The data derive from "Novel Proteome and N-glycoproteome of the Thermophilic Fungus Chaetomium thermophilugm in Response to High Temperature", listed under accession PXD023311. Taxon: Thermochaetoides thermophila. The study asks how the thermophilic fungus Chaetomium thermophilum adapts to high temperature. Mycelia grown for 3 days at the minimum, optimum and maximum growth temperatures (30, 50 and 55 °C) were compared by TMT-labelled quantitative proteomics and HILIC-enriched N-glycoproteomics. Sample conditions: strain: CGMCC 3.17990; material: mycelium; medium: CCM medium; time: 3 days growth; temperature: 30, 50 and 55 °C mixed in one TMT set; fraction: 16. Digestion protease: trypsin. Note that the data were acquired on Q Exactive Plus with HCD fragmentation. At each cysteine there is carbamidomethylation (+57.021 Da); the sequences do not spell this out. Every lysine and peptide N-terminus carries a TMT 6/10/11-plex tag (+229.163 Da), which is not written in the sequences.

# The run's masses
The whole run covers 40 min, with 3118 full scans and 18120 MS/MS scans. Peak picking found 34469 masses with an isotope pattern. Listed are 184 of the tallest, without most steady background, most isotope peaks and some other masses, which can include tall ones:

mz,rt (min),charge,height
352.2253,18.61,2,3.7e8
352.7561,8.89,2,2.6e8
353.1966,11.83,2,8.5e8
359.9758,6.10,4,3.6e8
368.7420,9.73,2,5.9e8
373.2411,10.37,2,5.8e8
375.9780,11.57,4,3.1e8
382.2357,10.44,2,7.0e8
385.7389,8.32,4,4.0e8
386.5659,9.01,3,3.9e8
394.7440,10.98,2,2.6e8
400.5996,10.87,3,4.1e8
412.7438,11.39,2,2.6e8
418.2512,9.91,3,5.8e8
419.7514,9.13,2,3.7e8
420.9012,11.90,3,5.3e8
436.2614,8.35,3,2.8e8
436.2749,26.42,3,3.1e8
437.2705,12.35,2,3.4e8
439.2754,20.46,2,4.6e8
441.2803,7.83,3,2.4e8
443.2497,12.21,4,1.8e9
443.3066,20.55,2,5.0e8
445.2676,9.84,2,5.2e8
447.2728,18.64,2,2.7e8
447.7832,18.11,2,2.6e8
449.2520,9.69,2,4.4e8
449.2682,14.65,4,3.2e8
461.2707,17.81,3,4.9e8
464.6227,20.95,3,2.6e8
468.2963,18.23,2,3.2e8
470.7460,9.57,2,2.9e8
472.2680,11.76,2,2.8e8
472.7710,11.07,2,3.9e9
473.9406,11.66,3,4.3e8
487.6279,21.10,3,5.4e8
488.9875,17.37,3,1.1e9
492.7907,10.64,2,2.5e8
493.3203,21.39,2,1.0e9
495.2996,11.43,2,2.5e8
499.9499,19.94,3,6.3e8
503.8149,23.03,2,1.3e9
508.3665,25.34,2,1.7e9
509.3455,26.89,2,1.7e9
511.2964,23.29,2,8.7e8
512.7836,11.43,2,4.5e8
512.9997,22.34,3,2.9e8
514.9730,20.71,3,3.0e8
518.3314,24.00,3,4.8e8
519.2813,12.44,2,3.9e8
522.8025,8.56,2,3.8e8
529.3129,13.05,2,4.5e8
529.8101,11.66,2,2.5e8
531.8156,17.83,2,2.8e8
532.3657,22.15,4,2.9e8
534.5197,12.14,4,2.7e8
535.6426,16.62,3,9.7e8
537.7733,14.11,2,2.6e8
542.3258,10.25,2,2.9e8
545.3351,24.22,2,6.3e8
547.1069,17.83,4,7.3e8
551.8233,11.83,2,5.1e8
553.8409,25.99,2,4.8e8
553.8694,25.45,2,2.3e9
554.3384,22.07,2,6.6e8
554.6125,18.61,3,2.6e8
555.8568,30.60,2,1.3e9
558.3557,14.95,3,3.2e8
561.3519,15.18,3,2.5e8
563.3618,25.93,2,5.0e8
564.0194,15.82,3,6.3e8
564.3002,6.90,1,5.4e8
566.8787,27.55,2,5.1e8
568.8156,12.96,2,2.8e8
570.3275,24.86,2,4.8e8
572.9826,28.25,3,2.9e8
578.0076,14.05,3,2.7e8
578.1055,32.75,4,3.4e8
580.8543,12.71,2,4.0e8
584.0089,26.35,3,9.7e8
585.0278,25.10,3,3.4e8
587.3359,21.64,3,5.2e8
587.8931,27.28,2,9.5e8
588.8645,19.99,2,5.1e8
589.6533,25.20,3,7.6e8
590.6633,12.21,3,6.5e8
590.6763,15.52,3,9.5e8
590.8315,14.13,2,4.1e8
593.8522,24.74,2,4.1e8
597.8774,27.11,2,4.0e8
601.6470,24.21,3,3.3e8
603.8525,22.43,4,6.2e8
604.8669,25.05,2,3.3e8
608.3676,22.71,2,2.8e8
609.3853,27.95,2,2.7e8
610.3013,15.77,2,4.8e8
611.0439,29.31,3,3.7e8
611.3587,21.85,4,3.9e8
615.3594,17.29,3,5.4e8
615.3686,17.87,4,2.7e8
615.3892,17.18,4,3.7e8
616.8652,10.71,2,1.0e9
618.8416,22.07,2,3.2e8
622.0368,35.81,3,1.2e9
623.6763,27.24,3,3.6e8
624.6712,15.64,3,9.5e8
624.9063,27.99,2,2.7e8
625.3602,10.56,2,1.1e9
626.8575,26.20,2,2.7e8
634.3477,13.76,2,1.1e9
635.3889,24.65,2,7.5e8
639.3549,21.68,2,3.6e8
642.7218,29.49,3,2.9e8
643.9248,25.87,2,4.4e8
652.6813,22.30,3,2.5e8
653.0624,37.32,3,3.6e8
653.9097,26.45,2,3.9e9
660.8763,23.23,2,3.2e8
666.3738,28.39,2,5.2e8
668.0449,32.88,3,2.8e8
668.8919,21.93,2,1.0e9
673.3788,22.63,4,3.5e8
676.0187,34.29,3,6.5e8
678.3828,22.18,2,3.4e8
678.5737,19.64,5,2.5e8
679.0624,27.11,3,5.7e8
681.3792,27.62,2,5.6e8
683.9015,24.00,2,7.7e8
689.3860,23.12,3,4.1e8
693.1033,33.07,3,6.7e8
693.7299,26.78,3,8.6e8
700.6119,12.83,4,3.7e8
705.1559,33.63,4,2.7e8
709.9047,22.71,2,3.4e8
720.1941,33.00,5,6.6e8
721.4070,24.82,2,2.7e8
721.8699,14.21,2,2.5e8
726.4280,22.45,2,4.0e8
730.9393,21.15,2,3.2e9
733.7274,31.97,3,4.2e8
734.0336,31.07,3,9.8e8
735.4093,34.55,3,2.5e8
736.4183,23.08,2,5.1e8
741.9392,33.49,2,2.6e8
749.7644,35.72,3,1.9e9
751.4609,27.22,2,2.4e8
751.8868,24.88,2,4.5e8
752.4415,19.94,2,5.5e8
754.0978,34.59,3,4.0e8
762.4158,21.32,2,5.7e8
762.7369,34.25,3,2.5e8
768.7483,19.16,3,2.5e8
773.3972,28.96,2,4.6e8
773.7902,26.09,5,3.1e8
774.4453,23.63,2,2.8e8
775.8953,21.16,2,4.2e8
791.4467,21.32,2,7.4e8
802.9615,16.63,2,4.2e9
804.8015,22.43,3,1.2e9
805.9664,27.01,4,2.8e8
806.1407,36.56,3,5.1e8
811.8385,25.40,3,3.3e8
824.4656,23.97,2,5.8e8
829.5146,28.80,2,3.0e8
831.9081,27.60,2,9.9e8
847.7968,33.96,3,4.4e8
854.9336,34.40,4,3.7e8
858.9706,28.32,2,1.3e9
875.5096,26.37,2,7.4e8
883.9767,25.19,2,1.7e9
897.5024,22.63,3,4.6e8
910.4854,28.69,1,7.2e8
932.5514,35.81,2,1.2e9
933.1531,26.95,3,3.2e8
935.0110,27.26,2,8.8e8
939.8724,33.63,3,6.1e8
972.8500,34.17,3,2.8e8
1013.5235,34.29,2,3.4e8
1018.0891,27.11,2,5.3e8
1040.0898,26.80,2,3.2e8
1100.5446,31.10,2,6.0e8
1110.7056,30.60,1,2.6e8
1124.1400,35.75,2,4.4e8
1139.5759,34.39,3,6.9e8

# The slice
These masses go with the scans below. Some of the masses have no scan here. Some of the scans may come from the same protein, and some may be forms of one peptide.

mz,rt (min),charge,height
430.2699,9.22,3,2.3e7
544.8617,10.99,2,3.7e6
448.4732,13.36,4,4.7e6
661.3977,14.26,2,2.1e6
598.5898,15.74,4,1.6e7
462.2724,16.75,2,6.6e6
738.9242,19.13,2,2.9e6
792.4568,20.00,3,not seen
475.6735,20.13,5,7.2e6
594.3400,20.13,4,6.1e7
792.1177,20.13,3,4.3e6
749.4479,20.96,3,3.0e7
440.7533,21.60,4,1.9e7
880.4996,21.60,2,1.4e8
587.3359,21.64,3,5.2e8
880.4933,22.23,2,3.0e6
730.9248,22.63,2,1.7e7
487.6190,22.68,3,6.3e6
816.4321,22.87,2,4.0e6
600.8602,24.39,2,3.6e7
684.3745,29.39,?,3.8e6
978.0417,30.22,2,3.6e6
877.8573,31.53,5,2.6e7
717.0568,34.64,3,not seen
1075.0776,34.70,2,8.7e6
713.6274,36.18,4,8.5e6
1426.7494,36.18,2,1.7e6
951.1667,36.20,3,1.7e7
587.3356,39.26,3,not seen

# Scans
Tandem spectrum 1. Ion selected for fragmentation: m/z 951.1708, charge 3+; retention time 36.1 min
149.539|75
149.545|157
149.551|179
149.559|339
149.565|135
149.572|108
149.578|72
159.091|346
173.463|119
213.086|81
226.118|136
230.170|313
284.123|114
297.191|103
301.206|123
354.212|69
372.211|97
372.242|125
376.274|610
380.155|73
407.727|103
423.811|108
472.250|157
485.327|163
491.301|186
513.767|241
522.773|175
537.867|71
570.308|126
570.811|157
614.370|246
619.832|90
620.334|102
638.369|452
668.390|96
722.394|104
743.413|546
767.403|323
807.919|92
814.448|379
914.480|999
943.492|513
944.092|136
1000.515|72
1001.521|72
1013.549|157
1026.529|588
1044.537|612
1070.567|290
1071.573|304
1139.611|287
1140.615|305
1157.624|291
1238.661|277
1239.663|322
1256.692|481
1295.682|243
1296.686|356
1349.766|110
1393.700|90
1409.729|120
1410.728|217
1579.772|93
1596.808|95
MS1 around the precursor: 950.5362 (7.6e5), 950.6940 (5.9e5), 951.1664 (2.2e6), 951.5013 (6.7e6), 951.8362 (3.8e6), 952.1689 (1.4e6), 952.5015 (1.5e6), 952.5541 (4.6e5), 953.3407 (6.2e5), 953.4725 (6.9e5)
Fragment annotation: {"376.27": "y1 +K", "491.30": "y2 +D", "638.37": "y3 +F", "914.48": "y5 +FE", "1013.55": "y6 +V", "1070.57": "y7 +G", "1238.66": "y9 +PA", "619.83": "y9(2+)", "1295.68": "y10 +G", "1409.73": "y11 +N", "301.21": "b1 +A", "372.24": "b2 +A", "485.33": "b3 +I", "614.37": "b4 +E", "743.41": "b5 +E", "814.45": "b6 +A", "943.49": "b7 +E", "1044.54": "b8 +T", "1157.62": "b9 +I", "1256.69": "b10 +V", "1026.53": "b8-18", "1139.61": "b9-18", "1596.81": "b13-17", "226.12": "internal GPA", "159.09": "Imm-W", "230.17": "whole tag", "620.33": "y9(2+) 13C", "1071.57": "y7 13C", "1140.62": "b9-18 13C", "1239.66": "y9 13C", "1296.69": "y10 13C"}
Best hit: AAIEEAETIVWNGPAGVFEFDK [very high]

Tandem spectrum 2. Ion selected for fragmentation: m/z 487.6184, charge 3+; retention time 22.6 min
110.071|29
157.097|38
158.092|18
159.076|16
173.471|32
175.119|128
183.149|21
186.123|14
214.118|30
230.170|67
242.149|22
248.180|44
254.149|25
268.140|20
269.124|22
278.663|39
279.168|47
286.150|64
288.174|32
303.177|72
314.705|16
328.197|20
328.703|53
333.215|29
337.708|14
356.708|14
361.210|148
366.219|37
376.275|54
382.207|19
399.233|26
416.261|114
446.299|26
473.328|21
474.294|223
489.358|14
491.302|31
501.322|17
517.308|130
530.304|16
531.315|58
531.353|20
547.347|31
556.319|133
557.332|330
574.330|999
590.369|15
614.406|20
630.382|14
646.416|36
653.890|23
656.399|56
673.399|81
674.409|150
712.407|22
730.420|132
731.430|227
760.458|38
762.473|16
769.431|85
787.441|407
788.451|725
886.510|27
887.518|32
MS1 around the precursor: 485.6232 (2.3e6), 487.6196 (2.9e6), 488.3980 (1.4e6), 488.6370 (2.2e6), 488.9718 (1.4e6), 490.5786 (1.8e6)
Fragment annotation: {"175.12": "y1 +R", "303.18": "y2 +Q", "416.26": "y3 +L", "517.31": "y4 +T", "574.33": "y5 +G", "673.40": "y6 +V", "730.42": "y7 +G", "787.44": "y8 +G", "886.51": "y9 +V", "361.21": "b1 +M", "474.29": "b2 +I", "674.41": "b4 +TV", "731.43": "b5 +G", "788.45": "b6 +G", "887.52": "b7 +V", "158.09": "y1-17", "286.15": "y2-17", "399.23": "y3-17", "556.32": "y5-18", "278.66": "y5-18(2+)", "328.20": "y6-18(2+)", "712.41": "y7-18", "356.71": "y7-18(2+)", "769.43": "y8-18", "557.33": "b3-18", "656.40": "b4-18", "333.22": "a1", "446.30": "a2", "547.35": "a3", "646.42": "a4", "760.46": "a6", "157.10": "internal VG", "159.08": "internal GT", "214.12": "internal VGG", "242.15": "internal LQ", "230.17": "whole tag"}
Best hit: MITVGGVGTLQR [very high]

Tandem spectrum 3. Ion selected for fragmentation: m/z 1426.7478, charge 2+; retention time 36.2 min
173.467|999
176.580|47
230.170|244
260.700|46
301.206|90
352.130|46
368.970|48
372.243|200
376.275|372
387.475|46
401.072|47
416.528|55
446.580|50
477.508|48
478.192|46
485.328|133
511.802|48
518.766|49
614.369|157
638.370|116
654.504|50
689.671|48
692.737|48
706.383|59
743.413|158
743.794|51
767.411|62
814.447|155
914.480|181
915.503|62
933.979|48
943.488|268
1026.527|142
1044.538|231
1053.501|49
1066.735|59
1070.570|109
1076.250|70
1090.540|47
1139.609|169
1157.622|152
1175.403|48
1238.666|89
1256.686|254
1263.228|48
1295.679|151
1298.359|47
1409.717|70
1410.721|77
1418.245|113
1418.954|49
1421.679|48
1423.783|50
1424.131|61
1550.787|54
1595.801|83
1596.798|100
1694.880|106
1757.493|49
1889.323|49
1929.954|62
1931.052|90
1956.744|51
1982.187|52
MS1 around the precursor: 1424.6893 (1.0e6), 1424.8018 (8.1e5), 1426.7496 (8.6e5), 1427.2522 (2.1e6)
Fragment annotation: {"376.28": "y1 +K", "638.37": "y3 +FD", "767.41": "y4 +E", "914.48": "y5 +F", "1070.57": "y7 +GV", "1238.67": "y9 +PA", "1295.68": "y10 +G", "1409.72": "y11 +N", "1595.80": "y12 +W", "1694.88": "y13 +V", "301.21": "b1 +A", "372.24": "b2 +A", "485.33": "b3 +I", "614.37": "b4 +E", "743.41": "b5 +E", "814.45": "b6 +A", "943.49": "b7 +E", "1044.54": "b8 +T", "1157.62": "b9 +I", "1256.69": "b10 +V", "1026.53": "b8-18", "1139.61": "b9-18", "1596.80": "b13-17", "230.17": "whole tag", "1410.72": "y11 13C"}
Best hit: AAIEEAETIVWNGPAGVFEFDK selected as M+1 [very high]

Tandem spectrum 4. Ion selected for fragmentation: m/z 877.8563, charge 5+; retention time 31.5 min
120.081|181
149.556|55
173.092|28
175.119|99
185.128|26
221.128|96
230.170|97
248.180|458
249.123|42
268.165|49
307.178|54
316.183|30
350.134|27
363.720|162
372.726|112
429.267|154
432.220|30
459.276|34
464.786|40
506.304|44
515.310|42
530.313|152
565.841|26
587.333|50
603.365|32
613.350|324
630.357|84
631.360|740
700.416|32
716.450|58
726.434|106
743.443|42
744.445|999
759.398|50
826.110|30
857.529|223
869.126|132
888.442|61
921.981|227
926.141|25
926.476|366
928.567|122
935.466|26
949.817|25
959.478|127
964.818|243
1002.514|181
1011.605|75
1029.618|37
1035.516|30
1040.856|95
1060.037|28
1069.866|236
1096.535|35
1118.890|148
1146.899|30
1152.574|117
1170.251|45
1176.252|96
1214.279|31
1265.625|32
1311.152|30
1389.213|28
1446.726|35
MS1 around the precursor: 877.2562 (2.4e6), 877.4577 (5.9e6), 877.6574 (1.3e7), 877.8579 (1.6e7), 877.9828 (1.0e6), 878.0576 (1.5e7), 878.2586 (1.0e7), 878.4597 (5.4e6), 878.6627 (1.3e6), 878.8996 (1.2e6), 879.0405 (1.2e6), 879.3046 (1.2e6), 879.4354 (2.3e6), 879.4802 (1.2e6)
Fragment annotation: no assignments
Best hit: unassigned

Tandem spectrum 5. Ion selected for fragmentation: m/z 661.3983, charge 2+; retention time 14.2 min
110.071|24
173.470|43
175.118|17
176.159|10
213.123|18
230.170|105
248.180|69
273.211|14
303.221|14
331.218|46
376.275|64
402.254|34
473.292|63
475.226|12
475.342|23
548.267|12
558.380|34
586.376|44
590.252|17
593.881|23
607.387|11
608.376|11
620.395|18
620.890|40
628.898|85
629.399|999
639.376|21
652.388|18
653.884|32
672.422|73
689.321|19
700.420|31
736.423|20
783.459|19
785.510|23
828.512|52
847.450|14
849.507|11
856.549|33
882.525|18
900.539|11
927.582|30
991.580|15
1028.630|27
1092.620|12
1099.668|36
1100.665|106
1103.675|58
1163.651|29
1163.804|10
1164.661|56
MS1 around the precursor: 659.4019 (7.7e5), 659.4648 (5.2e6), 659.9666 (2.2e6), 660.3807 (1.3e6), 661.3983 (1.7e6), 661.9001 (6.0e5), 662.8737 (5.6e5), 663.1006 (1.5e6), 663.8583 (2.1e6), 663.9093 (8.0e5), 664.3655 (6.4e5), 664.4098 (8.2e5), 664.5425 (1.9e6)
Fragment annotation: {"376.28": "y1 +K", "475.34": "y2 +V", "736.42": "y4 +NM(ox)", "849.51": "y5 +I", "991.58": "y7 +AA", "331.22": "b1 +T", "402.25": "b2 +A", "473.29": "b3 +A", "586.38": "b4 +I", "700.42": "b5 +N", "847.45": "b6 +M(ox)", "785.51": "y5-64", "856.55": "y6-64", "927.58": "y7-64", "783.46": "b6-64", "882.53": "b7-64", "303.22": "a1", "558.38": "a4", "672.42": "a5", "629.40": "prec-64(2+)", "652.39": "prec-18(2+)", "230.17": "whole tag"}
Best hit: TAAINM(ox)VK [very high]

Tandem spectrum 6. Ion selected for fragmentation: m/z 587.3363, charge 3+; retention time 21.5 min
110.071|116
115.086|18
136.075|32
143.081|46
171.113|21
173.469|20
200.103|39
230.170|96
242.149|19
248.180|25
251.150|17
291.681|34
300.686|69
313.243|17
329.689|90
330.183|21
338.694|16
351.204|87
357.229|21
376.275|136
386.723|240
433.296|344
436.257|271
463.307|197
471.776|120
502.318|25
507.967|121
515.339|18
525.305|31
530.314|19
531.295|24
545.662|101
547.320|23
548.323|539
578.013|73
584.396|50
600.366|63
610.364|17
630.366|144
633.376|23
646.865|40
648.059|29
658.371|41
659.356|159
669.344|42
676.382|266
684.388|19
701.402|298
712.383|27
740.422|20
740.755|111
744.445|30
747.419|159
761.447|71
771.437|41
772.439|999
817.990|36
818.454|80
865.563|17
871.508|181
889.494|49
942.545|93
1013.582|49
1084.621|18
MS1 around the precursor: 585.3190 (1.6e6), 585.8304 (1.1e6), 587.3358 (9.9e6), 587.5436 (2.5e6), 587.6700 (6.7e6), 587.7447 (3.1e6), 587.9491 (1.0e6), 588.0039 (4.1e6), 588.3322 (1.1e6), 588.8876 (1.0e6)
Fragment annotation: {"376.28": "y1 +K", "433.30": "y2 +G", "548.32": "y3 +N(deam)", "676.38": "y4 +Q", "338.69": "y4(2+)", "747.42": "y5 +A", "818.45": "y6 +A", "889.49": "y7 +A", "515.34": "b3 +ATL", "630.37": "b4 +D", "701.40": "b5 +A", "772.44": "b6 +A", "871.51": "b7 +V", "942.55": "b8 +A", "1013.58": "b9 +A", "1084.62": "b10 +A", "530.31": "y3-18", "531.30": "y3-17", "658.37": "y4-18", "659.36": "y4-17", "330.18": "y4-17(2+)", "744.45": "a6", "115.09": "internal AA-28", "143.08": "internal AA", "171.11": "internal AV", "200.10": "internal AQ", "242.15": "internal AAV", "230.17": "whole tag"}
Best hit: ATLDAAVAAAQN(deam)GK [very high]

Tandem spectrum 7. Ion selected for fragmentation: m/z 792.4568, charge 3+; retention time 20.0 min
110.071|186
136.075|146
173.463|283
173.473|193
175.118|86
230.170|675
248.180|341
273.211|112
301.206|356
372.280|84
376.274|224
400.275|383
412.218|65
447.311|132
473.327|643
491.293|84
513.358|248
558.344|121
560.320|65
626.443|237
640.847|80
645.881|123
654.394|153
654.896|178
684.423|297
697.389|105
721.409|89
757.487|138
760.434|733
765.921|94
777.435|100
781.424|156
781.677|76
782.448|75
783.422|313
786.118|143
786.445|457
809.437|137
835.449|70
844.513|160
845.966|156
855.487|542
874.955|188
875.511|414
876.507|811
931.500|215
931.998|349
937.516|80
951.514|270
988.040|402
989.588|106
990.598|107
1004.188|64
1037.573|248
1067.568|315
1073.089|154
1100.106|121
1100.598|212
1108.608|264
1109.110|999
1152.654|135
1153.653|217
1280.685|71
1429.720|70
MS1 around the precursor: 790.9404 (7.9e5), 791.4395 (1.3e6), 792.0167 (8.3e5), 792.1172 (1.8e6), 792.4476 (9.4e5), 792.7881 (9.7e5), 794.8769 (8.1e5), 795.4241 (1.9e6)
Fragment annotation: {"376.27": "y1 +K", "473.33": "y2 +P", "684.42": "y4 +PN", "855.49": "y6 +GN", "1067.57": "y8 +PN(deam)", "1280.69": "y10 +GR", "640.85": "y10(2+)", "697.39": "y11(2+) +L", "765.92": "y12(2+) +H", "809.44": "y13(2+) +S", "874.96": "y14(2+) +M", "931.50": "y15(2+) +L", "988.04": "y16(2+) +I", "1037.57": "y17(2+) +V", "301.21": "b1 +A", "400.28": "b2 +V", "513.36": "b3 +I", "626.44": "b4 +L", "757.49": "b5 +M", "844.51": "b6 +S", "491.29": "b7(2+) +H", "654.39": "b10(2+) +LGR", "760.43": "b12(2+) +PN(deam)", "845.97": "b14(2+) +GN", "951.51": "b16(2+) +PN", "645.88": "b10-17(2+)", "273.21": "a1", "372.28": "a2", "786.12": "prec-18(3+)", "786.45": "prec-17(3+)", "110.07": "Imm-H", "230.17": "whole tag", "654.90": "b10(2+) 13C", "932.00": "y15(2+) 13C"}
Best hit: AVILMSHLGRPN(deam)GNPNPK selected as M+1 [high]

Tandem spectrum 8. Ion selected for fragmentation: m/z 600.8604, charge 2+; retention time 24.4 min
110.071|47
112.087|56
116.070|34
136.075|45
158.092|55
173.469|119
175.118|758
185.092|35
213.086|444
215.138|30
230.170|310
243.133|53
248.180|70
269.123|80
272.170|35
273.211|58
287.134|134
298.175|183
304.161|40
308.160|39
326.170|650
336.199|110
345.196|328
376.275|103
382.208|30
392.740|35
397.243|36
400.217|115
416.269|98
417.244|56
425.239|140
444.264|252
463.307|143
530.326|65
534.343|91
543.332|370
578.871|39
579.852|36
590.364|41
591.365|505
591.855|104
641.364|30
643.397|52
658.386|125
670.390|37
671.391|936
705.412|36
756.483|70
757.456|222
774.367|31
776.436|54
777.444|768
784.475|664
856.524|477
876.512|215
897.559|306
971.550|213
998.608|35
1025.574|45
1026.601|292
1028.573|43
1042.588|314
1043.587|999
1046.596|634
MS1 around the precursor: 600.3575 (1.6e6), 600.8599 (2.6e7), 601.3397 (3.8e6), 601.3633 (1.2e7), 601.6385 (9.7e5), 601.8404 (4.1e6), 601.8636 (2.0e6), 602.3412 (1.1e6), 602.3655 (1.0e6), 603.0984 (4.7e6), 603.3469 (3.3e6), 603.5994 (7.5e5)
Fragment annotation: {"175.12": "y1 +R", "304.16": "y2 +E", "417.24": "y3 +L", "530.33": "y4 +I", "658.39": "y5 +Q", "757.46": "y6 +V", "856.52": "y7 +V", "345.20": "b1 +D", "444.26": "b2 +V", "543.33": "b3 +V", "671.39": "b4 +Q", "784.48": "b5 +I", "897.56": "b6 +L", "1026.60": "b7 +E", "158.09": "y1-17", "287.13": "y2-17", "400.22": "y3-17", "641.36": "y5-17", "416.27": "a2", "643.40": "a4", "756.48": "a5", "998.61": "a7", "591.86": "prec-18(2+)", "215.14": "internal LE-28", "243.13": "internal LE", "112.09": "Imm-R-17", "230.17": "whole tag"}
Best hit: DVVQILER [very high]

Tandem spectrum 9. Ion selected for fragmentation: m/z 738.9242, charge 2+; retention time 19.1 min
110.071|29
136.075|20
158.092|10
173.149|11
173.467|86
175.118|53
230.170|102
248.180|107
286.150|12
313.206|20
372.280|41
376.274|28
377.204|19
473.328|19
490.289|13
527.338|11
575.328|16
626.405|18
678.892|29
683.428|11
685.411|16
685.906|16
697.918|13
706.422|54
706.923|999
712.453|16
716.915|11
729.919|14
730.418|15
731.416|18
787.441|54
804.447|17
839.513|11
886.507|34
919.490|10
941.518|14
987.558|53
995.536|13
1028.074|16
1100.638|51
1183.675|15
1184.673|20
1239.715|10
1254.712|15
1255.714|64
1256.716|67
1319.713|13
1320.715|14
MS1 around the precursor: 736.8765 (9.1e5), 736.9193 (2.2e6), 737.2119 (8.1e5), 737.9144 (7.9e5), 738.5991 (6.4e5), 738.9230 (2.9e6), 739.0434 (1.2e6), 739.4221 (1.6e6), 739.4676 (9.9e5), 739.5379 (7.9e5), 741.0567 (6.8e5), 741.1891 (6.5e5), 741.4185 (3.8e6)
Relative to scan 2, the neutral mass is about 16.00 Da heavier. Recurring here: that scan's y1, y7, y8 and y9. Shifted by that mass: scan 2's b1 to 377.20, b2 to 490.29, b6 to 804.45.
Fragment annotation: {"175.12": "y1 +R", "730.42": "y7", "787.44": "y8 +G", "886.51": "y9 +V", "987.56": "y10 +T", "1100.64": "y11 +I", "377.20": "b1 +M(ox)", "490.29": "b2 +I", "804.45": "b6", "158.09": "y1-17", "286.15": "y2-17", "527.34": "b3-64", "626.41": "b4-64", "683.43": "b5-64", "839.51": "b7-64", "706.92": "prec-64(2+)", "729.92": "prec-18(2+)", "230.17": "whole tag"}
Best hit: M(ox)ITVGGVGTLQR [high]

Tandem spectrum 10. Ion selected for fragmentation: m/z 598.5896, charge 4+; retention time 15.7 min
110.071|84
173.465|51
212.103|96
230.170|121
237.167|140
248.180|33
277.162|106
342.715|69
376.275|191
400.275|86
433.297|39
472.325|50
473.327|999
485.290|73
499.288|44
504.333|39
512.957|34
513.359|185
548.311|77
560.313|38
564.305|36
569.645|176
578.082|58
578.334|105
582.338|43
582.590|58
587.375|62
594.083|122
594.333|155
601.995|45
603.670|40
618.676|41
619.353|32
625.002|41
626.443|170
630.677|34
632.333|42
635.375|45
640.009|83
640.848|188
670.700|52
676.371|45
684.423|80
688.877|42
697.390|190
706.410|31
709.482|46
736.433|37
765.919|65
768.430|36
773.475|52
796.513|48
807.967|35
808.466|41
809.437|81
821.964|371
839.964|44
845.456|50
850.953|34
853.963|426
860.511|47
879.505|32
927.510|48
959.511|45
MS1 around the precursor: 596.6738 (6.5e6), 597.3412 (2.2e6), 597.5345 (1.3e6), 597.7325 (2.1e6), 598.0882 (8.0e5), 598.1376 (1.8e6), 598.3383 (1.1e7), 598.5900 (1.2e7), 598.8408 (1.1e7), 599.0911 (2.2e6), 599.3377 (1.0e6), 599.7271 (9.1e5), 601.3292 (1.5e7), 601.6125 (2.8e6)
Fragment annotation: {"376.28": "y1 +K", "473.33": "y2 +P", "237.17": "y2(2+)", "587.38": "y3 +N", "684.42": "y4 +P", "342.72": "y4(2+)", "640.85": "y10(2+)", "697.39": "y11(2+) +L", "765.92": "y12(2+) +H", "809.44": "y13(2+) +S", "400.28": "b2 +AV", "513.36": "b3 +I", "626.44": "b4 +L", "773.48": "b5 +M(ox)", "860.51": "b6 +S", "499.29": "b7(2+) +H", "768.43": "b12(2+)", "853.96": "b14(2+) +GN", "569.65": "b14(3+)", "602.00": "b15(3+) +P", "959.51": "b16(2+) +N", "640.01": "b16(3+)", "632.33": "y10-17(2+)", "688.88": "y11-17(2+)", "709.48": "b5-64", "796.51": "b6-64", "845.46": "b14-17(2+)", "582.34": "prec-64(4+)", "594.08": "prec-17(4+)", "212.10": "internal NP", "110.07": "Imm-H", "230.17": "whole tag", "582.59": "prec-64(4+) 13C", "594.33": "prec-17(4+) 13C"}
Best hit: AVILM(ox)SHLGRPN(deam)GNPNPK selected as M+1 [high]

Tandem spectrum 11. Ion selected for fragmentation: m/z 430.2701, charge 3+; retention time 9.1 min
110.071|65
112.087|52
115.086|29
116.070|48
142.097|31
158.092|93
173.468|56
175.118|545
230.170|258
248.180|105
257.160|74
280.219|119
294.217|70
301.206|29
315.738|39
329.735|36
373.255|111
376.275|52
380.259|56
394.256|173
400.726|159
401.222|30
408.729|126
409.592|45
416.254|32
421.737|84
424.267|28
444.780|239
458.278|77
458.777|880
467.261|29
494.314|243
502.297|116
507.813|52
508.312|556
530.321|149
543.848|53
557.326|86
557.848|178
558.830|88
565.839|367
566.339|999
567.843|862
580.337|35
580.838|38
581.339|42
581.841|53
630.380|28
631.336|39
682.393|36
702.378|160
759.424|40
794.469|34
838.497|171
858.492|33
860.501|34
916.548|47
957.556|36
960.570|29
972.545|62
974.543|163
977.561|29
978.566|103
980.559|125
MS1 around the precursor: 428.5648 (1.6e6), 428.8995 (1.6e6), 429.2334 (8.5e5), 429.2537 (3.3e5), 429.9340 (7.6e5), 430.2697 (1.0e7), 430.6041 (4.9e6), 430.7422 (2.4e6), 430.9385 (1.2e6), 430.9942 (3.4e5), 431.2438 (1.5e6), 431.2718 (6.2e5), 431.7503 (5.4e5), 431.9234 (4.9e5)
Fragment annotation: {"175.12": "y1 +R", "373.26": "y3 +VV", "502.30": "y4 +E", "631.34": "y5 +E", "702.38": "y6 +A", "294.22": "b1(2+) +K", "329.74": "b2(2+) +A", "394.26": "b3(2+) +E", "916.55": "b4 +E", "458.78": "b4(2+)", "508.31": "b5(2+) +V", "557.85": "b6(2+) +V", "158.09": "y1-17", "257.16": "y2-17", "424.27": "prec-18(3+)", "112.09": "Imm-R-17", "230.17": "whole tag"}
Best hit: KAEEVVR [very high]

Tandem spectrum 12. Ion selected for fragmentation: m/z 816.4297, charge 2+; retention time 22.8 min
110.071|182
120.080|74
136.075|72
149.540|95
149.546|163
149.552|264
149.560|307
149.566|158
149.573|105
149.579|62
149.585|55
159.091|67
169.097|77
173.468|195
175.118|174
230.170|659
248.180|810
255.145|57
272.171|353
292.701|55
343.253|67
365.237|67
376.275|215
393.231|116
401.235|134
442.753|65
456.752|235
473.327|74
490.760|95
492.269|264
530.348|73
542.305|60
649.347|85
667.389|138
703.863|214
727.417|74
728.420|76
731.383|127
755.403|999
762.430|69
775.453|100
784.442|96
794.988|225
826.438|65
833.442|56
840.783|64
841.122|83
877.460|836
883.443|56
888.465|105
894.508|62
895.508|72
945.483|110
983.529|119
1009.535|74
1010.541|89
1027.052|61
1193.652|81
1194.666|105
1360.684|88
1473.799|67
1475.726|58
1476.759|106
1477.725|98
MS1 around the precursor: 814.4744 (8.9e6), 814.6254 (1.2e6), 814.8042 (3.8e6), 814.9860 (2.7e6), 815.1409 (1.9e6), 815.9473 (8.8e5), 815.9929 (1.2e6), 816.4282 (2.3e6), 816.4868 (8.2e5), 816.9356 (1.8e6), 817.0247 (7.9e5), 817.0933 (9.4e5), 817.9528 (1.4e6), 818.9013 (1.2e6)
Fragment annotation: {"175.12": "y1 +R", "272.17": "y2 +P", "755.40": "y7", "983.53": "y9 +ID", "492.27": "y9(2+)", "401.24": "b2 +GN", "649.35": "b4 +FT", "762.43": "b5 +I", "877.46": "b6 +D", "1360.68": "b11", "255.15": "y2-17", "120.08": "Imm-F", "230.17": "whole tag"}
Best hit: GNFTIDPASVEPR [moderate]

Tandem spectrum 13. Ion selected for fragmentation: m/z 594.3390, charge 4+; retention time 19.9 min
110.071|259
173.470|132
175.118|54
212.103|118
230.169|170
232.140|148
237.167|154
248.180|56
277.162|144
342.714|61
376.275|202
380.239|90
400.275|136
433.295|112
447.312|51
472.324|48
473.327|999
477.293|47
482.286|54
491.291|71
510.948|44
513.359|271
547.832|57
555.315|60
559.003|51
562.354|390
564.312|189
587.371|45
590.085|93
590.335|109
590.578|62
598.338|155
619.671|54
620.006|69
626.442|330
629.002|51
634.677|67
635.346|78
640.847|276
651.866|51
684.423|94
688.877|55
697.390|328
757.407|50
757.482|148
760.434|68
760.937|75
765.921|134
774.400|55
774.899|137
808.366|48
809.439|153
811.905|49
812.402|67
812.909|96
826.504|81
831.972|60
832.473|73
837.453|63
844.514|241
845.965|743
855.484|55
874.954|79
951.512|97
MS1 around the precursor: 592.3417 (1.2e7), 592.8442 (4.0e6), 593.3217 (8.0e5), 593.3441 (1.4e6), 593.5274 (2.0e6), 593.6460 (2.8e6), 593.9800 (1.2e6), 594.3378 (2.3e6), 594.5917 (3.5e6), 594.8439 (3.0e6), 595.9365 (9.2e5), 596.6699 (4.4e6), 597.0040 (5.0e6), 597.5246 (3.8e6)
Fragment annotation: {"376.28": "y1 +K", "473.33": "y2 +P", "237.17": "y2(2+)", "587.37": "y3 +N", "684.42": "y4 +P", "342.71": "y4(2+)", "855.48": "y6 +GN", "640.85": "y10(2+)", "697.39": "y11(2+) +L", "765.92": "y12(2+) +H", "510.95": "y12(3+)", "809.44": "y13(2+) +S", "874.95": "y14(2+) +M", "400.28": "b2 +AV", "513.36": "b3 +I", "626.44": "b4 +L", "757.48": "b5 +M", "844.51": "b6 +S", "491.29": "b7(2+) +H", "547.83": "b8(2+) +L", "760.43": "b12(2+)", "845.97": "b14(2+) +GN", "564.31": "b14(3+)", "951.51": "b16(2+) +PN", "634.68": "b16(3+)", "688.88": "y11-17(2+)", "757.41": "y12-17(2+)", "826.50": "b6-18", "482.29": "b7-18(2+)", "837.45": "b14-17(2+)", "590.09": "prec-17(4+)", "212.10": "internal NP", "110.07": "Imm-H", "230.17": "whole tag", "590.34": "prec-17(4+) 13C", "760.94": "b12(2+) 13C"}
Best hit: AVILMSHLGRPN(deam)GNPNPK [high]

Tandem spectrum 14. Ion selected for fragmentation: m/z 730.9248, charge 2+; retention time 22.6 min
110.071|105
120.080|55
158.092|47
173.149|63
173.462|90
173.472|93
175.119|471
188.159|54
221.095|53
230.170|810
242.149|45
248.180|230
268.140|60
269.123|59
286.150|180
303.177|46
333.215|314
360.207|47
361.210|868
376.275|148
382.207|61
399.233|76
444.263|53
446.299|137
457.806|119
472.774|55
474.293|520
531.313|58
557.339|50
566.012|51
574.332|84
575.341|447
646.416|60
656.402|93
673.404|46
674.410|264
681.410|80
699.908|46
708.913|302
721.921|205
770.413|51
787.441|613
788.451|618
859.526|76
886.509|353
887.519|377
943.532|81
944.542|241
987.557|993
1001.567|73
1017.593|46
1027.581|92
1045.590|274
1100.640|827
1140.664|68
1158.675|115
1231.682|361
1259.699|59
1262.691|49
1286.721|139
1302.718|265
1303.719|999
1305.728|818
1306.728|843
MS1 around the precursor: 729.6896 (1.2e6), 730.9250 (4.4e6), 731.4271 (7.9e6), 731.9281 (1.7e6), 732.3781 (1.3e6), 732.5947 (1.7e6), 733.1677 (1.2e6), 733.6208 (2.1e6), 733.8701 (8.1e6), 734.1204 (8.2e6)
Same neutral mass as scan 2, in a different charge state and at about the same time. Shared peaks include that scan's b6, b7, y1, y2, y5, y6, y8 and y9.
Fragment annotation: {"175.12": "y1 +R", "303.18": "y2 +Q", "574.33": "y5 +GTL", "673.40": "y6 +V", "787.44": "y8 +GG", "886.51": "y9 +V", "987.56": "y10 +T", "1100.64": "y11 +I", "361.21": "b1 +M", "474.29": "b2 +I", "575.34": "b3 +T", "674.41": "b4 +V", "788.45": "b6 +GG", "887.52": "b7 +V", "944.54": "b8 +G", "1045.59": "b9 +T", "1158.68": "b10 +L", "1286.72": "b11 +Q", "158.09": "y1-17", "286.15": "y2-17", "399.23": "y3-17", "770.41": "y8-17", "656.40": "b4-18", "1027.58": "b9-18", "1140.66": "b10-18", "333.22": "a1", "446.30": "a2", "646.42": "a4", "859.53": "a7", "1017.59": "a9", "721.92": "prec-18(2+)", "242.15": "internal LQ", "230.17": "whole tag"}
Best hit: MITVGGVGTLQR [very high]

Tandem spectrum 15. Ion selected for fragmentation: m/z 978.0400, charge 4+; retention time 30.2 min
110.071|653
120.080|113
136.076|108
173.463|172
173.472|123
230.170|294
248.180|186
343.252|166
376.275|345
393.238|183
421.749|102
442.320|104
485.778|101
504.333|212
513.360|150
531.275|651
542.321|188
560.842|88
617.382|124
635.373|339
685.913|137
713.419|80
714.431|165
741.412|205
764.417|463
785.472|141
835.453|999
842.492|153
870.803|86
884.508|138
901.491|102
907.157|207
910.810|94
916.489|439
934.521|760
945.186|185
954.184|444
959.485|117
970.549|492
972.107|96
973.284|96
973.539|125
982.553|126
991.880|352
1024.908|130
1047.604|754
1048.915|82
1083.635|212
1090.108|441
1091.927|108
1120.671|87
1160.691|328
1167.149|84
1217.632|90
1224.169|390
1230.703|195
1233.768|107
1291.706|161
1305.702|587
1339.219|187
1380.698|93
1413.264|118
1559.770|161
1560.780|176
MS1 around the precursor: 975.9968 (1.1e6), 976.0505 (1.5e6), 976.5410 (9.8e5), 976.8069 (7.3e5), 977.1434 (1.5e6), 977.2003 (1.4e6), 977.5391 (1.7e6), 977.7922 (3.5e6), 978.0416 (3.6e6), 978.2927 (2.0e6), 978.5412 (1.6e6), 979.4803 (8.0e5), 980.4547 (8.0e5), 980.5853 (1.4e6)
Fragment annotation: {"376.28": "y1 +K", "504.33": "y2 +Q", "635.37": "y3 +M", "764.42": "y4 +E", "835.45": "y5 +A", "934.52": "y6 +V", "1047.60": "y7 +L", "1160.69": "y8 +L", "1339.22": "y22(2+)", "343.25": "b1 +L", "442.32": "b2 +V", "513.36": "b3 +A", "714.43": "b5 +SN", "785.47": "b6 +A", "842.49": "b7 +G", "970.55": "b8 +Q", "1083.64": "b9 +I", "1230.70": "b10 +F", "884.51": "b15(2+)", "1090.11": "b19(2+)", "1167.15": "b21(2+) +PG", "1224.17": "b22(2+) +N", "1305.70": "b23(2+) +Y", "916.49": "b24(3+) +H", "954.18": "b25(3+) +L", "991.88": "b26(3+) +L", "1024.91": "b27(3+) +V", "973.28": "prec-17(4+)", "110.07": "Imm-H", "120.08": "Imm-F", "136.08": "Imm-Y", "230.17": "whole tag", "973.54": "prec-17(4+) 13C"}
Best hit: LVASNAGQIFPGLNRPVTNPGNYHLLVAEMQK selected as M+2 [very high]

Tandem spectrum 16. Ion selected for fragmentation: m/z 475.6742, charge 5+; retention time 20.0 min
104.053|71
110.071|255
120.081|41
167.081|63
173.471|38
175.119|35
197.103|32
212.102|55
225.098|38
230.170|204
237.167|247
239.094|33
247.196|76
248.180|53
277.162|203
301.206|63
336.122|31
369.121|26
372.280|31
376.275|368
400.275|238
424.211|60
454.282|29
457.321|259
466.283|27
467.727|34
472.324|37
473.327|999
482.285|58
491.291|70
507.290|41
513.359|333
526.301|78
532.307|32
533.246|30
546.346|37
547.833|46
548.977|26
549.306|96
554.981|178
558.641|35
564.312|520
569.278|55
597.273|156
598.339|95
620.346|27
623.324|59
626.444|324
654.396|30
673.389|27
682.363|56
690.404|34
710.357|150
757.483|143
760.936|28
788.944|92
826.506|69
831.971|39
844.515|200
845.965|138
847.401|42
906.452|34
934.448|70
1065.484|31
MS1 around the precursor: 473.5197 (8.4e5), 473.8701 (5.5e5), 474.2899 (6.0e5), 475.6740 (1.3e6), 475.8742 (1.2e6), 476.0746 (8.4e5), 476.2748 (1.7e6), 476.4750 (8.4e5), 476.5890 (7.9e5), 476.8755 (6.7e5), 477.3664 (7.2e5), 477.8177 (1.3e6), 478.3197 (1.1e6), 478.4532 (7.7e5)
The same neutral mass as scan 13, in a different charge state and at about the same time. Shared peaks include scan 13's b6, b7(2+), b8(2+), b14(2+), b14(3+), y1, y2 and y2(2+).
Fragment annotation: {"376.28": "y1 +K", "473.33": "y2 +P", "237.17": "y2(2+)", "301.21": "b1 +A", "400.28": "b2 +V", "513.36": "b3 +I", "626.44": "b4 +L", "757.48": "b5 +M", "844.52": "b6 +S", "491.29": "b7(2+) +H", "547.83": "b8(2+) +L", "654.40": "b10(2+) +GR", "507.29": "b12(3+) +PN(deam)", "788.94": "b13(2+) +G", "526.30": "b13(3+)", "845.97": "b14(2+) +N", "564.31": "b14(3+)", "826.51": "b6-18", "482.29": "b7-18(2+)", "372.28": "a2", "197.10": "internal SH-28", "212.10": "internal NP", "225.10": "internal SH", "104.05": "Imm-M", "110.07": "Imm-H", "230.17": "whole tag"}
Best hit: AVILMSHLGRPN(deam)GNPNPK [high]

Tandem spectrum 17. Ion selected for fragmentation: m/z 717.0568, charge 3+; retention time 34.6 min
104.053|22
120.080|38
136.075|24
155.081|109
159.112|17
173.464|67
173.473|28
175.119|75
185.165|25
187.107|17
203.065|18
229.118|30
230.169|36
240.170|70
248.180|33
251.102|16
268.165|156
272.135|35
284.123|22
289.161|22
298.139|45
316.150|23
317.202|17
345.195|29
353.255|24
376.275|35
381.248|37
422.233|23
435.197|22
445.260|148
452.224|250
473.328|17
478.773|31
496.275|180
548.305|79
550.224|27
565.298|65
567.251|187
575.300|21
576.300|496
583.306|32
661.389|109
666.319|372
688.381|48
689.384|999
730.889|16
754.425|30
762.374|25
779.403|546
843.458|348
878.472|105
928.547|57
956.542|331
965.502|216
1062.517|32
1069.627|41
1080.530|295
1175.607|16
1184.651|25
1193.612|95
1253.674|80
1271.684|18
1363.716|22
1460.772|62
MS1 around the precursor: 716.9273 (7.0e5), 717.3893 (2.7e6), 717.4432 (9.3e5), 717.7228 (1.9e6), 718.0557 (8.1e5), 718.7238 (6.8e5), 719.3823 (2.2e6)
Fragment annotation: {"175.12": "y1 +R", "289.16": "y2 +N", "452.22": "y3 +Y", "567.25": "y4 +D", "666.32": "y5 +V", "779.40": "y6 +L", "878.47": "y7 +V", "965.50": "y8 +S", "1080.53": "y9 +D", "1193.61": "y10 +L", "1363.72": "y12 +GL", "1460.77": "y13 +P", "730.89": "y13(2+)", "317.20": "b1 +S", "445.26": "b2 +Q", "576.30": "b3 +M", "689.38": "b4 +I", "843.46": "b6 +PG", "956.54": "b7 +L", "1069.63": "b8 +L", "1184.65": "b9 +D", "1271.68": "b10 +S", "272.14": "y2-17", "435.20": "y3-17", "550.22": "y4-17", "762.37": "y6-17", "1062.52": "y9-18", "1175.61": "y10-18", "1253.67": "b10-18", "548.31": "a3", "661.39": "a4", "928.55": "a7", "155.08": "internal PG", "159.11": "internal SV-28", "187.11": "internal SV", "203.07": "internal DS", "229.12": "internal LD", "268.17": "internal IPG", "298.14": "internal LDS-18", "316.15": "internal LDS", "381.25": "internal IPGL", "496.28": "internal PGLLD", "583.31": "internal PGLLDS", "104.05": "Imm-M", "136.08": "Imm-Y", "230.17": "whole tag"}
Best hit: SQMIPGLLDSVLVDYNR [very high]

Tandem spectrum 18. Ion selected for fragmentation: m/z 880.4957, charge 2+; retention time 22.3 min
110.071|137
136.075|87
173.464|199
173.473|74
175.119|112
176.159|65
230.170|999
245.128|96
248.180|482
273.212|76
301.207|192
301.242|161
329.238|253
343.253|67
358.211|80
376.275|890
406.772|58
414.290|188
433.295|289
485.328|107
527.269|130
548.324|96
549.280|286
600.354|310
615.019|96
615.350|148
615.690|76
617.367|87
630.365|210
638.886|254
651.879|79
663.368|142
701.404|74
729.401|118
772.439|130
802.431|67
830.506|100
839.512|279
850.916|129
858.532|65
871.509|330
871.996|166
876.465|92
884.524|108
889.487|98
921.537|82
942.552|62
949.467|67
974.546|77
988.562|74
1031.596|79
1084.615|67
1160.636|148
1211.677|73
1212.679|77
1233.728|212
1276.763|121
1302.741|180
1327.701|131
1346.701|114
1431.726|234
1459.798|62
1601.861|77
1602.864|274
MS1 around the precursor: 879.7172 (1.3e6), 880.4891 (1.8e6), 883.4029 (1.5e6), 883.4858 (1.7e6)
Same neutral mass as scan 6, in a different charge state. The peaks in common include scan 6's b6, b7, b8, b10, y1, y2, y3 and y7.
Fragment annotation: {"376.28": "y1 +K", "433.30": "y2 +G", "548.32": "y3 +N(deam)", "889.49": "y7", "988.56": "y8 +V", "1459.80": "y13", "301.21": "b1 +A", "630.37": "b4 +TLD", "701.40": "b5 +A", "772.44": "b6 +A", "871.51": "b7 +V", "942.55": "b8 +A", "1084.62": "b10 +AA", "1212.68": "b11 +Q", "1327.70": "b12 +N(deam)", "273.21": "a1", "872.00": "prec-17(2+)", "230.17": "whole tag"}
Best hit: ATLDAAVAAAQN(deam)GK [high]

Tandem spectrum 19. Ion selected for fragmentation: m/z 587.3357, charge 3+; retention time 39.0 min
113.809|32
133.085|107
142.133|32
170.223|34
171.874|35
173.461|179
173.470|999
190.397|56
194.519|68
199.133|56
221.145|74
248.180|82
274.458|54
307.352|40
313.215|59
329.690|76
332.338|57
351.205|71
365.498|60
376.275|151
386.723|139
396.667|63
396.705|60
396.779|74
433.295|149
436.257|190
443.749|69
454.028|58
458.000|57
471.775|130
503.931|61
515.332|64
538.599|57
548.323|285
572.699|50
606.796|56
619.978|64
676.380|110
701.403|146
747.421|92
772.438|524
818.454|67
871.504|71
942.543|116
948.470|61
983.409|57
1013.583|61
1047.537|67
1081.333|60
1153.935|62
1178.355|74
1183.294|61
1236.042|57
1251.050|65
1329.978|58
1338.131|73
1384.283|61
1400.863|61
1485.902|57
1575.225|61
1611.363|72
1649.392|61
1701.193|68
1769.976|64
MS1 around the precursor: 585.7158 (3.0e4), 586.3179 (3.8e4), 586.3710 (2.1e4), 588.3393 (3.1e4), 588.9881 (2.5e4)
Same precursor as scan 6, but 18 min later. Recurring here: that scan's b8, b9, y1, y2, y3, y4, y5 and y6.
Fragment annotation: {"376.28": "y1 +K", "433.30": "y2 +G", "548.32": "y3 +N(deam)", "676.38": "y4 +Q", "747.42": "y5 +A", "818.45": "y6 +A", "515.33": "b3 +ATL", "701.40": "b5 +DA", "772.44": "b6 +A", "871.50": "b7 +V", "942.54": "b8 +A", "1013.58": "b9 +A"}
Best hit: ATLDAAVAAAQN(deam)GK [very high]

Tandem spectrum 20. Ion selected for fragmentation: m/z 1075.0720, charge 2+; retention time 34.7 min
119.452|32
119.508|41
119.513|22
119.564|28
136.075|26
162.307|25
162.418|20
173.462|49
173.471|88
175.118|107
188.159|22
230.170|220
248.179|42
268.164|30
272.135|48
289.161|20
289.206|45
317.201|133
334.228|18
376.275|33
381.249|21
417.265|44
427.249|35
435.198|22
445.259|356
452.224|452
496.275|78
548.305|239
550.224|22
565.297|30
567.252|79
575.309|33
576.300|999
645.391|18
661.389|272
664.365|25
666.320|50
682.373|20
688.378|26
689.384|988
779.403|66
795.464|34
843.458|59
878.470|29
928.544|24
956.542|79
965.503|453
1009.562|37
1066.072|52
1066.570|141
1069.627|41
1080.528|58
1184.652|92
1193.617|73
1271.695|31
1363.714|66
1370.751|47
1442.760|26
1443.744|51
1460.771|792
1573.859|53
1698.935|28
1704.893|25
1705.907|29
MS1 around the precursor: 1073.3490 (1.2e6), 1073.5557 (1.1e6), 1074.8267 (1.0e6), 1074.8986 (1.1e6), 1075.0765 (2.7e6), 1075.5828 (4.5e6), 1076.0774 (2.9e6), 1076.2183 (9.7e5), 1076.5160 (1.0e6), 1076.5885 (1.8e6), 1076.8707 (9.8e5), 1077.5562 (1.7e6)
Same neutral mass as scan 17, in a different charge state and at about the same time. Shared peaks include that scan's y5, y6, y7, y8, y9, y10, y12 and y13.
Fragment annotation: {"175.12": "y1 +R", "289.16": "y2 +N", "452.22": "y3 +Y", "567.25": "y4 +D", "666.32": "y5 +V", "779.40": "y6 +L", "878.47": "y7 +V", "965.50": "y8 +S", "1080.53": "y9 +D", "1193.62": "y10 +L", "1363.71": "y12 +GL", "1460.77": "y13 +P", "1573.86": "y14 +I", "1704.89": "y15 +M", "317.20": "b1 +S", "445.26": "b2 +Q", "576.30": "b3 +M", "689.38": "b4 +I", "843.46": "b6 +PG", "956.54": "b7 +L", "1069.63": "b8 +L", "1184.65": "b9 +D", "1271.70": "b10 +S", "1370.75": "b11 +V", "272.14": "y2-17", "435.20": "y3-17", "550.22": "y4-17", "1442.76": "y13-18", "1443.74": "y13-17", "427.25": "b2-18", "289.21": "a1", "417.27": "a2", "548.31": "a3", "661.39": "a4", "928.54": "a7", "1066.07": "prec-18(2+)", "1066.57": "prec-17(2+)", "268.16": "internal IPG", "381.25": "internal IPGL", "496.28": "internal PGLLD", "136.08": "Imm-Y", "230.17": "whole tag", "1705.91": "y15 13C"}
Best hit: SQMIPGLLDSVLVDYNR [high]

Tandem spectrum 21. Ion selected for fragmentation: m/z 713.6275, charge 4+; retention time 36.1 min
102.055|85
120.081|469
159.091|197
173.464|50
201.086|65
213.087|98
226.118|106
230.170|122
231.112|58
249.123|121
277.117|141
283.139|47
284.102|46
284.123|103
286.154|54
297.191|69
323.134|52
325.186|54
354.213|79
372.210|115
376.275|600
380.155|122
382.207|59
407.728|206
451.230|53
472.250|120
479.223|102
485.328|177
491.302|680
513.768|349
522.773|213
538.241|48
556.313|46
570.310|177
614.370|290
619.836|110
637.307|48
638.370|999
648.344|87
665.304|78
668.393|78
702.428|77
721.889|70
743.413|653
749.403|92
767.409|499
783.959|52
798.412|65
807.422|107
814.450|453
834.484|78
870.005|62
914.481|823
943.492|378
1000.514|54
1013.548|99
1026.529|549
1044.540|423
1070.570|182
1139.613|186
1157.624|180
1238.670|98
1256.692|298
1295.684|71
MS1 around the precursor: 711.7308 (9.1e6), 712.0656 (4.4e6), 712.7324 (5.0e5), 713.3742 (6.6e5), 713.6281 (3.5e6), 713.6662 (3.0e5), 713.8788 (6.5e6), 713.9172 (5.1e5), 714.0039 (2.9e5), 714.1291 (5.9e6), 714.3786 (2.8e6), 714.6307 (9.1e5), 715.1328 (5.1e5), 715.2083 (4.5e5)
The same neutral mass as scan 1, in a different charge state and at about the same time. Shared peaks include scan 1's y2, y3, y5, y6, y7, y9, y9(2+) and y10.
Fragment annotation: {"376.28": "y1 +K", "491.30": "y2 +D", "638.37": "y3 +F", "767.41": "y4 +E", "914.48": "y5 +F", "1013.55": "y6 +V", "1070.57": "y7 +G", "1238.67": "y9 +PA", "619.84": "y9(2+)", "1295.68": "y10 +G", "648.34": "y10(2+)", "798.41": "y12(2+) +WN", "485.33": "b3 +AAI", "614.37": "b4 +E", "743.41": "b5 +E", "814.45": "b6 +A", "943.49": "b7 +E", "1044.54": "b8 +T", "1157.62": "b9 +I", "1256.69": "b10 +V", "749.40": "y4-18", "1026.53": "b8-18", "1139.61": "b9-18", "201.09": "internal EA", "226.12": "internal GPA", "249.12": "internal FE-28", "277.12": "internal FE", "283.14": "internal GPAG", "286.15": "internal VW", "325.19": "internal PAGV", "102.06": "Imm-E", "120.08": "Imm-F", "159.09": "Imm-W", "230.17": "whole tag"}
Best hit: AAIEEAETIVWNGPAGVFEFDK [very high]

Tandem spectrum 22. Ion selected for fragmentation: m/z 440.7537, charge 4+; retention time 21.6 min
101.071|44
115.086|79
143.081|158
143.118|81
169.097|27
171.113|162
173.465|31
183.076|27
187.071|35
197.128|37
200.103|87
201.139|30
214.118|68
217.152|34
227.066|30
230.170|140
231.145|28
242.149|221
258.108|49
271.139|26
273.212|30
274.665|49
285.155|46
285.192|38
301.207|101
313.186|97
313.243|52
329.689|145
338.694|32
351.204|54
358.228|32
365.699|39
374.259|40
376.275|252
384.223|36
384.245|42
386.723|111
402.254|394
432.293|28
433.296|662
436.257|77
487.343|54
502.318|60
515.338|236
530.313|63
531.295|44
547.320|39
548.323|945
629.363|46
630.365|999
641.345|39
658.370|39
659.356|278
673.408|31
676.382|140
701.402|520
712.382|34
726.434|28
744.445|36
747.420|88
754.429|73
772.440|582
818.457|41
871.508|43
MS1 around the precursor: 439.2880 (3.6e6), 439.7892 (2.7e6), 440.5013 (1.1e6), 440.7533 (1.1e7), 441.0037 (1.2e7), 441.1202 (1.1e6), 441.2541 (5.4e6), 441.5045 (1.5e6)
The same neutral mass as scan 19, in a different charge state, but 17 min earlier. Recurring here: scan 19's b6, b7, y1, y2, y3, y4, y5 and y6.
Fragment annotation: {"376.28": "y1 +K", "433.30": "y2 +G", "217.15": "y2(2+)", "548.32": "y3 +N(deam)", "274.67": "y3(2+)", "676.38": "y4 +Q", "338.69": "y4(2+)", "747.42": "y5 +A", "818.46": "y6 +A", "301.21": "b1 +A", "402.25": "b2 +T", "515.34": "b3 +L", "630.37": "b4 +D", "701.40": "b5 +A", "772.44": "b6 +A", "871.51": "b7 +V", "530.31": "y3-18", "531.30": "y3-17", "658.37": "y4-18", "659.36": "y4-17", "365.70": "y5-17(2+)", "384.25": "b2-18", "754.43": "b6-18", "273.21": "a1", "374.26": "a2", "487.34": "a3", "673.41": "a5", "744.45": "a6", "115.09": "internal AA-28", "143.08": "internal AA", "143.12": "internal AV-28", "171.11": "internal AV", "187.07": "internal DA", "200.10": "internal AQ", "214.12": "internal AAA", "242.15": "internal AAV", "258.11": "internal DAA", "271.14": "internal AAQ", "313.19": "internal AAVA", "101.07": "Imm-Q", "230.17": "whole tag"}
Best hit: ATLDAAVAAAQN(deam)GK [very high]

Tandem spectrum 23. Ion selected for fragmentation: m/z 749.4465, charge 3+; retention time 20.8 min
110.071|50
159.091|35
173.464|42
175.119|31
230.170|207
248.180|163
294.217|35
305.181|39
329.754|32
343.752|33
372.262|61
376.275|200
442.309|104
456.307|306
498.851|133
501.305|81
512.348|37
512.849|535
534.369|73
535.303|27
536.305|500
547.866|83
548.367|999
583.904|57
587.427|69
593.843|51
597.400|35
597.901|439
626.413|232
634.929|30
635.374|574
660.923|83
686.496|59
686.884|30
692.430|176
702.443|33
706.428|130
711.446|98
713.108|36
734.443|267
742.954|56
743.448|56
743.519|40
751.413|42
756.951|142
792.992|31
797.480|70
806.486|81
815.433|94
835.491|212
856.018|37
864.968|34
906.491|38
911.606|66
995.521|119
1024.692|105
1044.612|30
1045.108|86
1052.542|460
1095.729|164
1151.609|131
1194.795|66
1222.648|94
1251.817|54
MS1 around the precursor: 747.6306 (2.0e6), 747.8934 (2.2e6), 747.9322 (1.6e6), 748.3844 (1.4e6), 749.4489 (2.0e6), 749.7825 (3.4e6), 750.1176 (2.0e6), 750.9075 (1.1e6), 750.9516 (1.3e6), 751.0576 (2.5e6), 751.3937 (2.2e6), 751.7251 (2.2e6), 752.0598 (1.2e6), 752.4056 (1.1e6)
Fragment annotation: {"376.28": "y1 +K", "536.31": "y2 +C", "635.37": "y3 +V", "734.44": "y4 +V", "835.49": "y5 +T", "995.52": "y6 +C", "1052.54": "y7 +G", "1151.61": "y8 +V", "1222.65": "y9 +A", "587.43": "b1 +K", "294.22": "b1(2+)", "686.50": "b2 +V", "343.75": "b2(2+)", "743.52": "b3 +G", "372.26": "b3(2+)", "911.61": "b5 +PA", "456.31": "b5(2+)", "1024.69": "b6 +L", "512.85": "b6(2+)", "1095.73": "b7 +A", "548.37": "b7(2+)", "1194.80": "b8 +V", "597.90": "b8(2+)", "1251.82": "b9 +G", "626.41": "b9(2+)", "706.43": "b10(2+) +C", "756.95": "b11(2+) +T", "806.49": "b12(2+) +V", "856.02": "b13(2+) +V", "797.48": "b12-18(2+)", "743.45": "prec-18(3+)", "230.17": "whole tag"}
Best hit: KVGPALAVGCTVVCK [very high]

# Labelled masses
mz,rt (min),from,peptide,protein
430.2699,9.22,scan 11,KAEEVVR,General negative regulator of transcription subunit 1 (G0SAL9)
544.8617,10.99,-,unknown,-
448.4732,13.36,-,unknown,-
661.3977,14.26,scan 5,TAAINM(ox)VK,General negative regulator of transcription subunit 1 (G0SAL9)
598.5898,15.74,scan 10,AVILM(ox)SHLGRPN(deam)GNPNPK selected as M+1,Phosphoglycerate kinase (G0S7X8)
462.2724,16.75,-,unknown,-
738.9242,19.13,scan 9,M(ox)ITVGGVGTLQR,Succinate-semialdehyde dehydrogenase (G0SHV5)
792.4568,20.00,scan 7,AVILMSHLGRPN(deam)GNPNPK selected as M+1,Phosphoglycerate kinase (G0S7X8)
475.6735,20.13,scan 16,AVILMSHLGRPN(deam)GNPNPK,Phosphoglycerate kinase (G0S7X8)
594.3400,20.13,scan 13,AVILMSHLGRPN(deam)GNPNPK,Phosphoglycerate kinase (G0S7X8)
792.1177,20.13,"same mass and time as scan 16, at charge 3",AVILMSHLGRPN(deam)GNPNPK,Phosphoglycerate kinase (G0S7X8)
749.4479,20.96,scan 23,KVGPALAVGCTVVCK,Succinate-semialdehyde dehydrogenase (G0SHV5)
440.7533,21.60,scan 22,ATLDAAVAAAQN(deam)GK,Phosphoglycerate kinase (G0S7X8)
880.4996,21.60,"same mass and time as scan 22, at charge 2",ATLDAAVAAAQN(deam)GK,Phosphoglycerate kinase (G0S7X8)
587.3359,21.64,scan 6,ATLDAAVAAAQN(deam)GK,Phosphoglycerate kinase (G0S7X8)
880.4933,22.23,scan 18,ATLDAAVAAAQN(deam)GK,Phosphoglycerate kinase (G0S7X8)
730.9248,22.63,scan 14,MITVGGVGTLQR,Succinate-semialdehyde dehydrogenase (G0SHV5)
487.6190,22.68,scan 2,MITVGGVGTLQR,Succinate-semialdehyde dehydrogenase (G0SHV5)
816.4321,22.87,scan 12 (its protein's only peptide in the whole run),GNFTIDPASVEPR (uncertain),"DUF7707 domain-containing protein (G0SDX5), if the peptide is right (rests on one peptide)"
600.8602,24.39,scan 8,DVVQILER,General negative regulator of transcription subunit 1 (G0SAL9)
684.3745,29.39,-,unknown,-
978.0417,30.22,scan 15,LVASNAGQIFPGLNRPVTNPGNYHLLVAEMQK selected as M+2,General negative regulator of transcription subunit 1 (G0SAL9)
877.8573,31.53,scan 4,unknown,-
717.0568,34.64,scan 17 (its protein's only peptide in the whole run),SQMIPGLLDSVLVDYNR,Exportin-1 C-terminal domain-containing protein (G0RZB7) (rests on one peptide)
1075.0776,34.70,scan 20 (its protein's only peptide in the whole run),SQMIPGLLDSVLVDYNR,Exportin-1 C-terminal domain-containing protein (G0RZB7) (rests on one peptide)
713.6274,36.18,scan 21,AAIEEAETIVWNGPAGVFEFDK,Phosphoglycerate kinase (G0S7X8)
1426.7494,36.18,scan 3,AAIEEAETIVWNGPAGVFEFDK selected as M+1,Phosphoglycerate kinase (G0S7X8)
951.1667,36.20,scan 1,AAIEEAETIVWNGPAGVFEFDK,Phosphoglycerate kinase (G0S7X8)
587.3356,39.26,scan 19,ATLDAAVAAAQN(deam)GK,Phosphoglycerate kinase (G0S7X8)

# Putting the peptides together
- Scans 1, 3, 6, 7, 10, 13, 16, 18, 19, 21 and 22: 3 peptides of Phosphoglycerate kinase (CTHT_0037370, G0S7X8, Chaetomium thermophilum). These scans cover residues 58-75, 326-347 and 354-367 of its 418 residues.
- Scans 2, 9, 14 and 23: 2 peptides of Succinate-semialdehyde dehydrogenase (CTHT_0073510, G0SHV5, Chaetomium thermophilum). These scans cover residues 170-184 and 484-495 of its 495 residues.
- Scans 5, 8, 11 and 15: 4 peptides of General negative regulator of transcription subunit 1 (CTHT_0042750, G0SAL9, Chaetomium thermophilum). These scans cover residues 103-134, 734-741, 856-862 and 1249-1256 of its 2193 residues.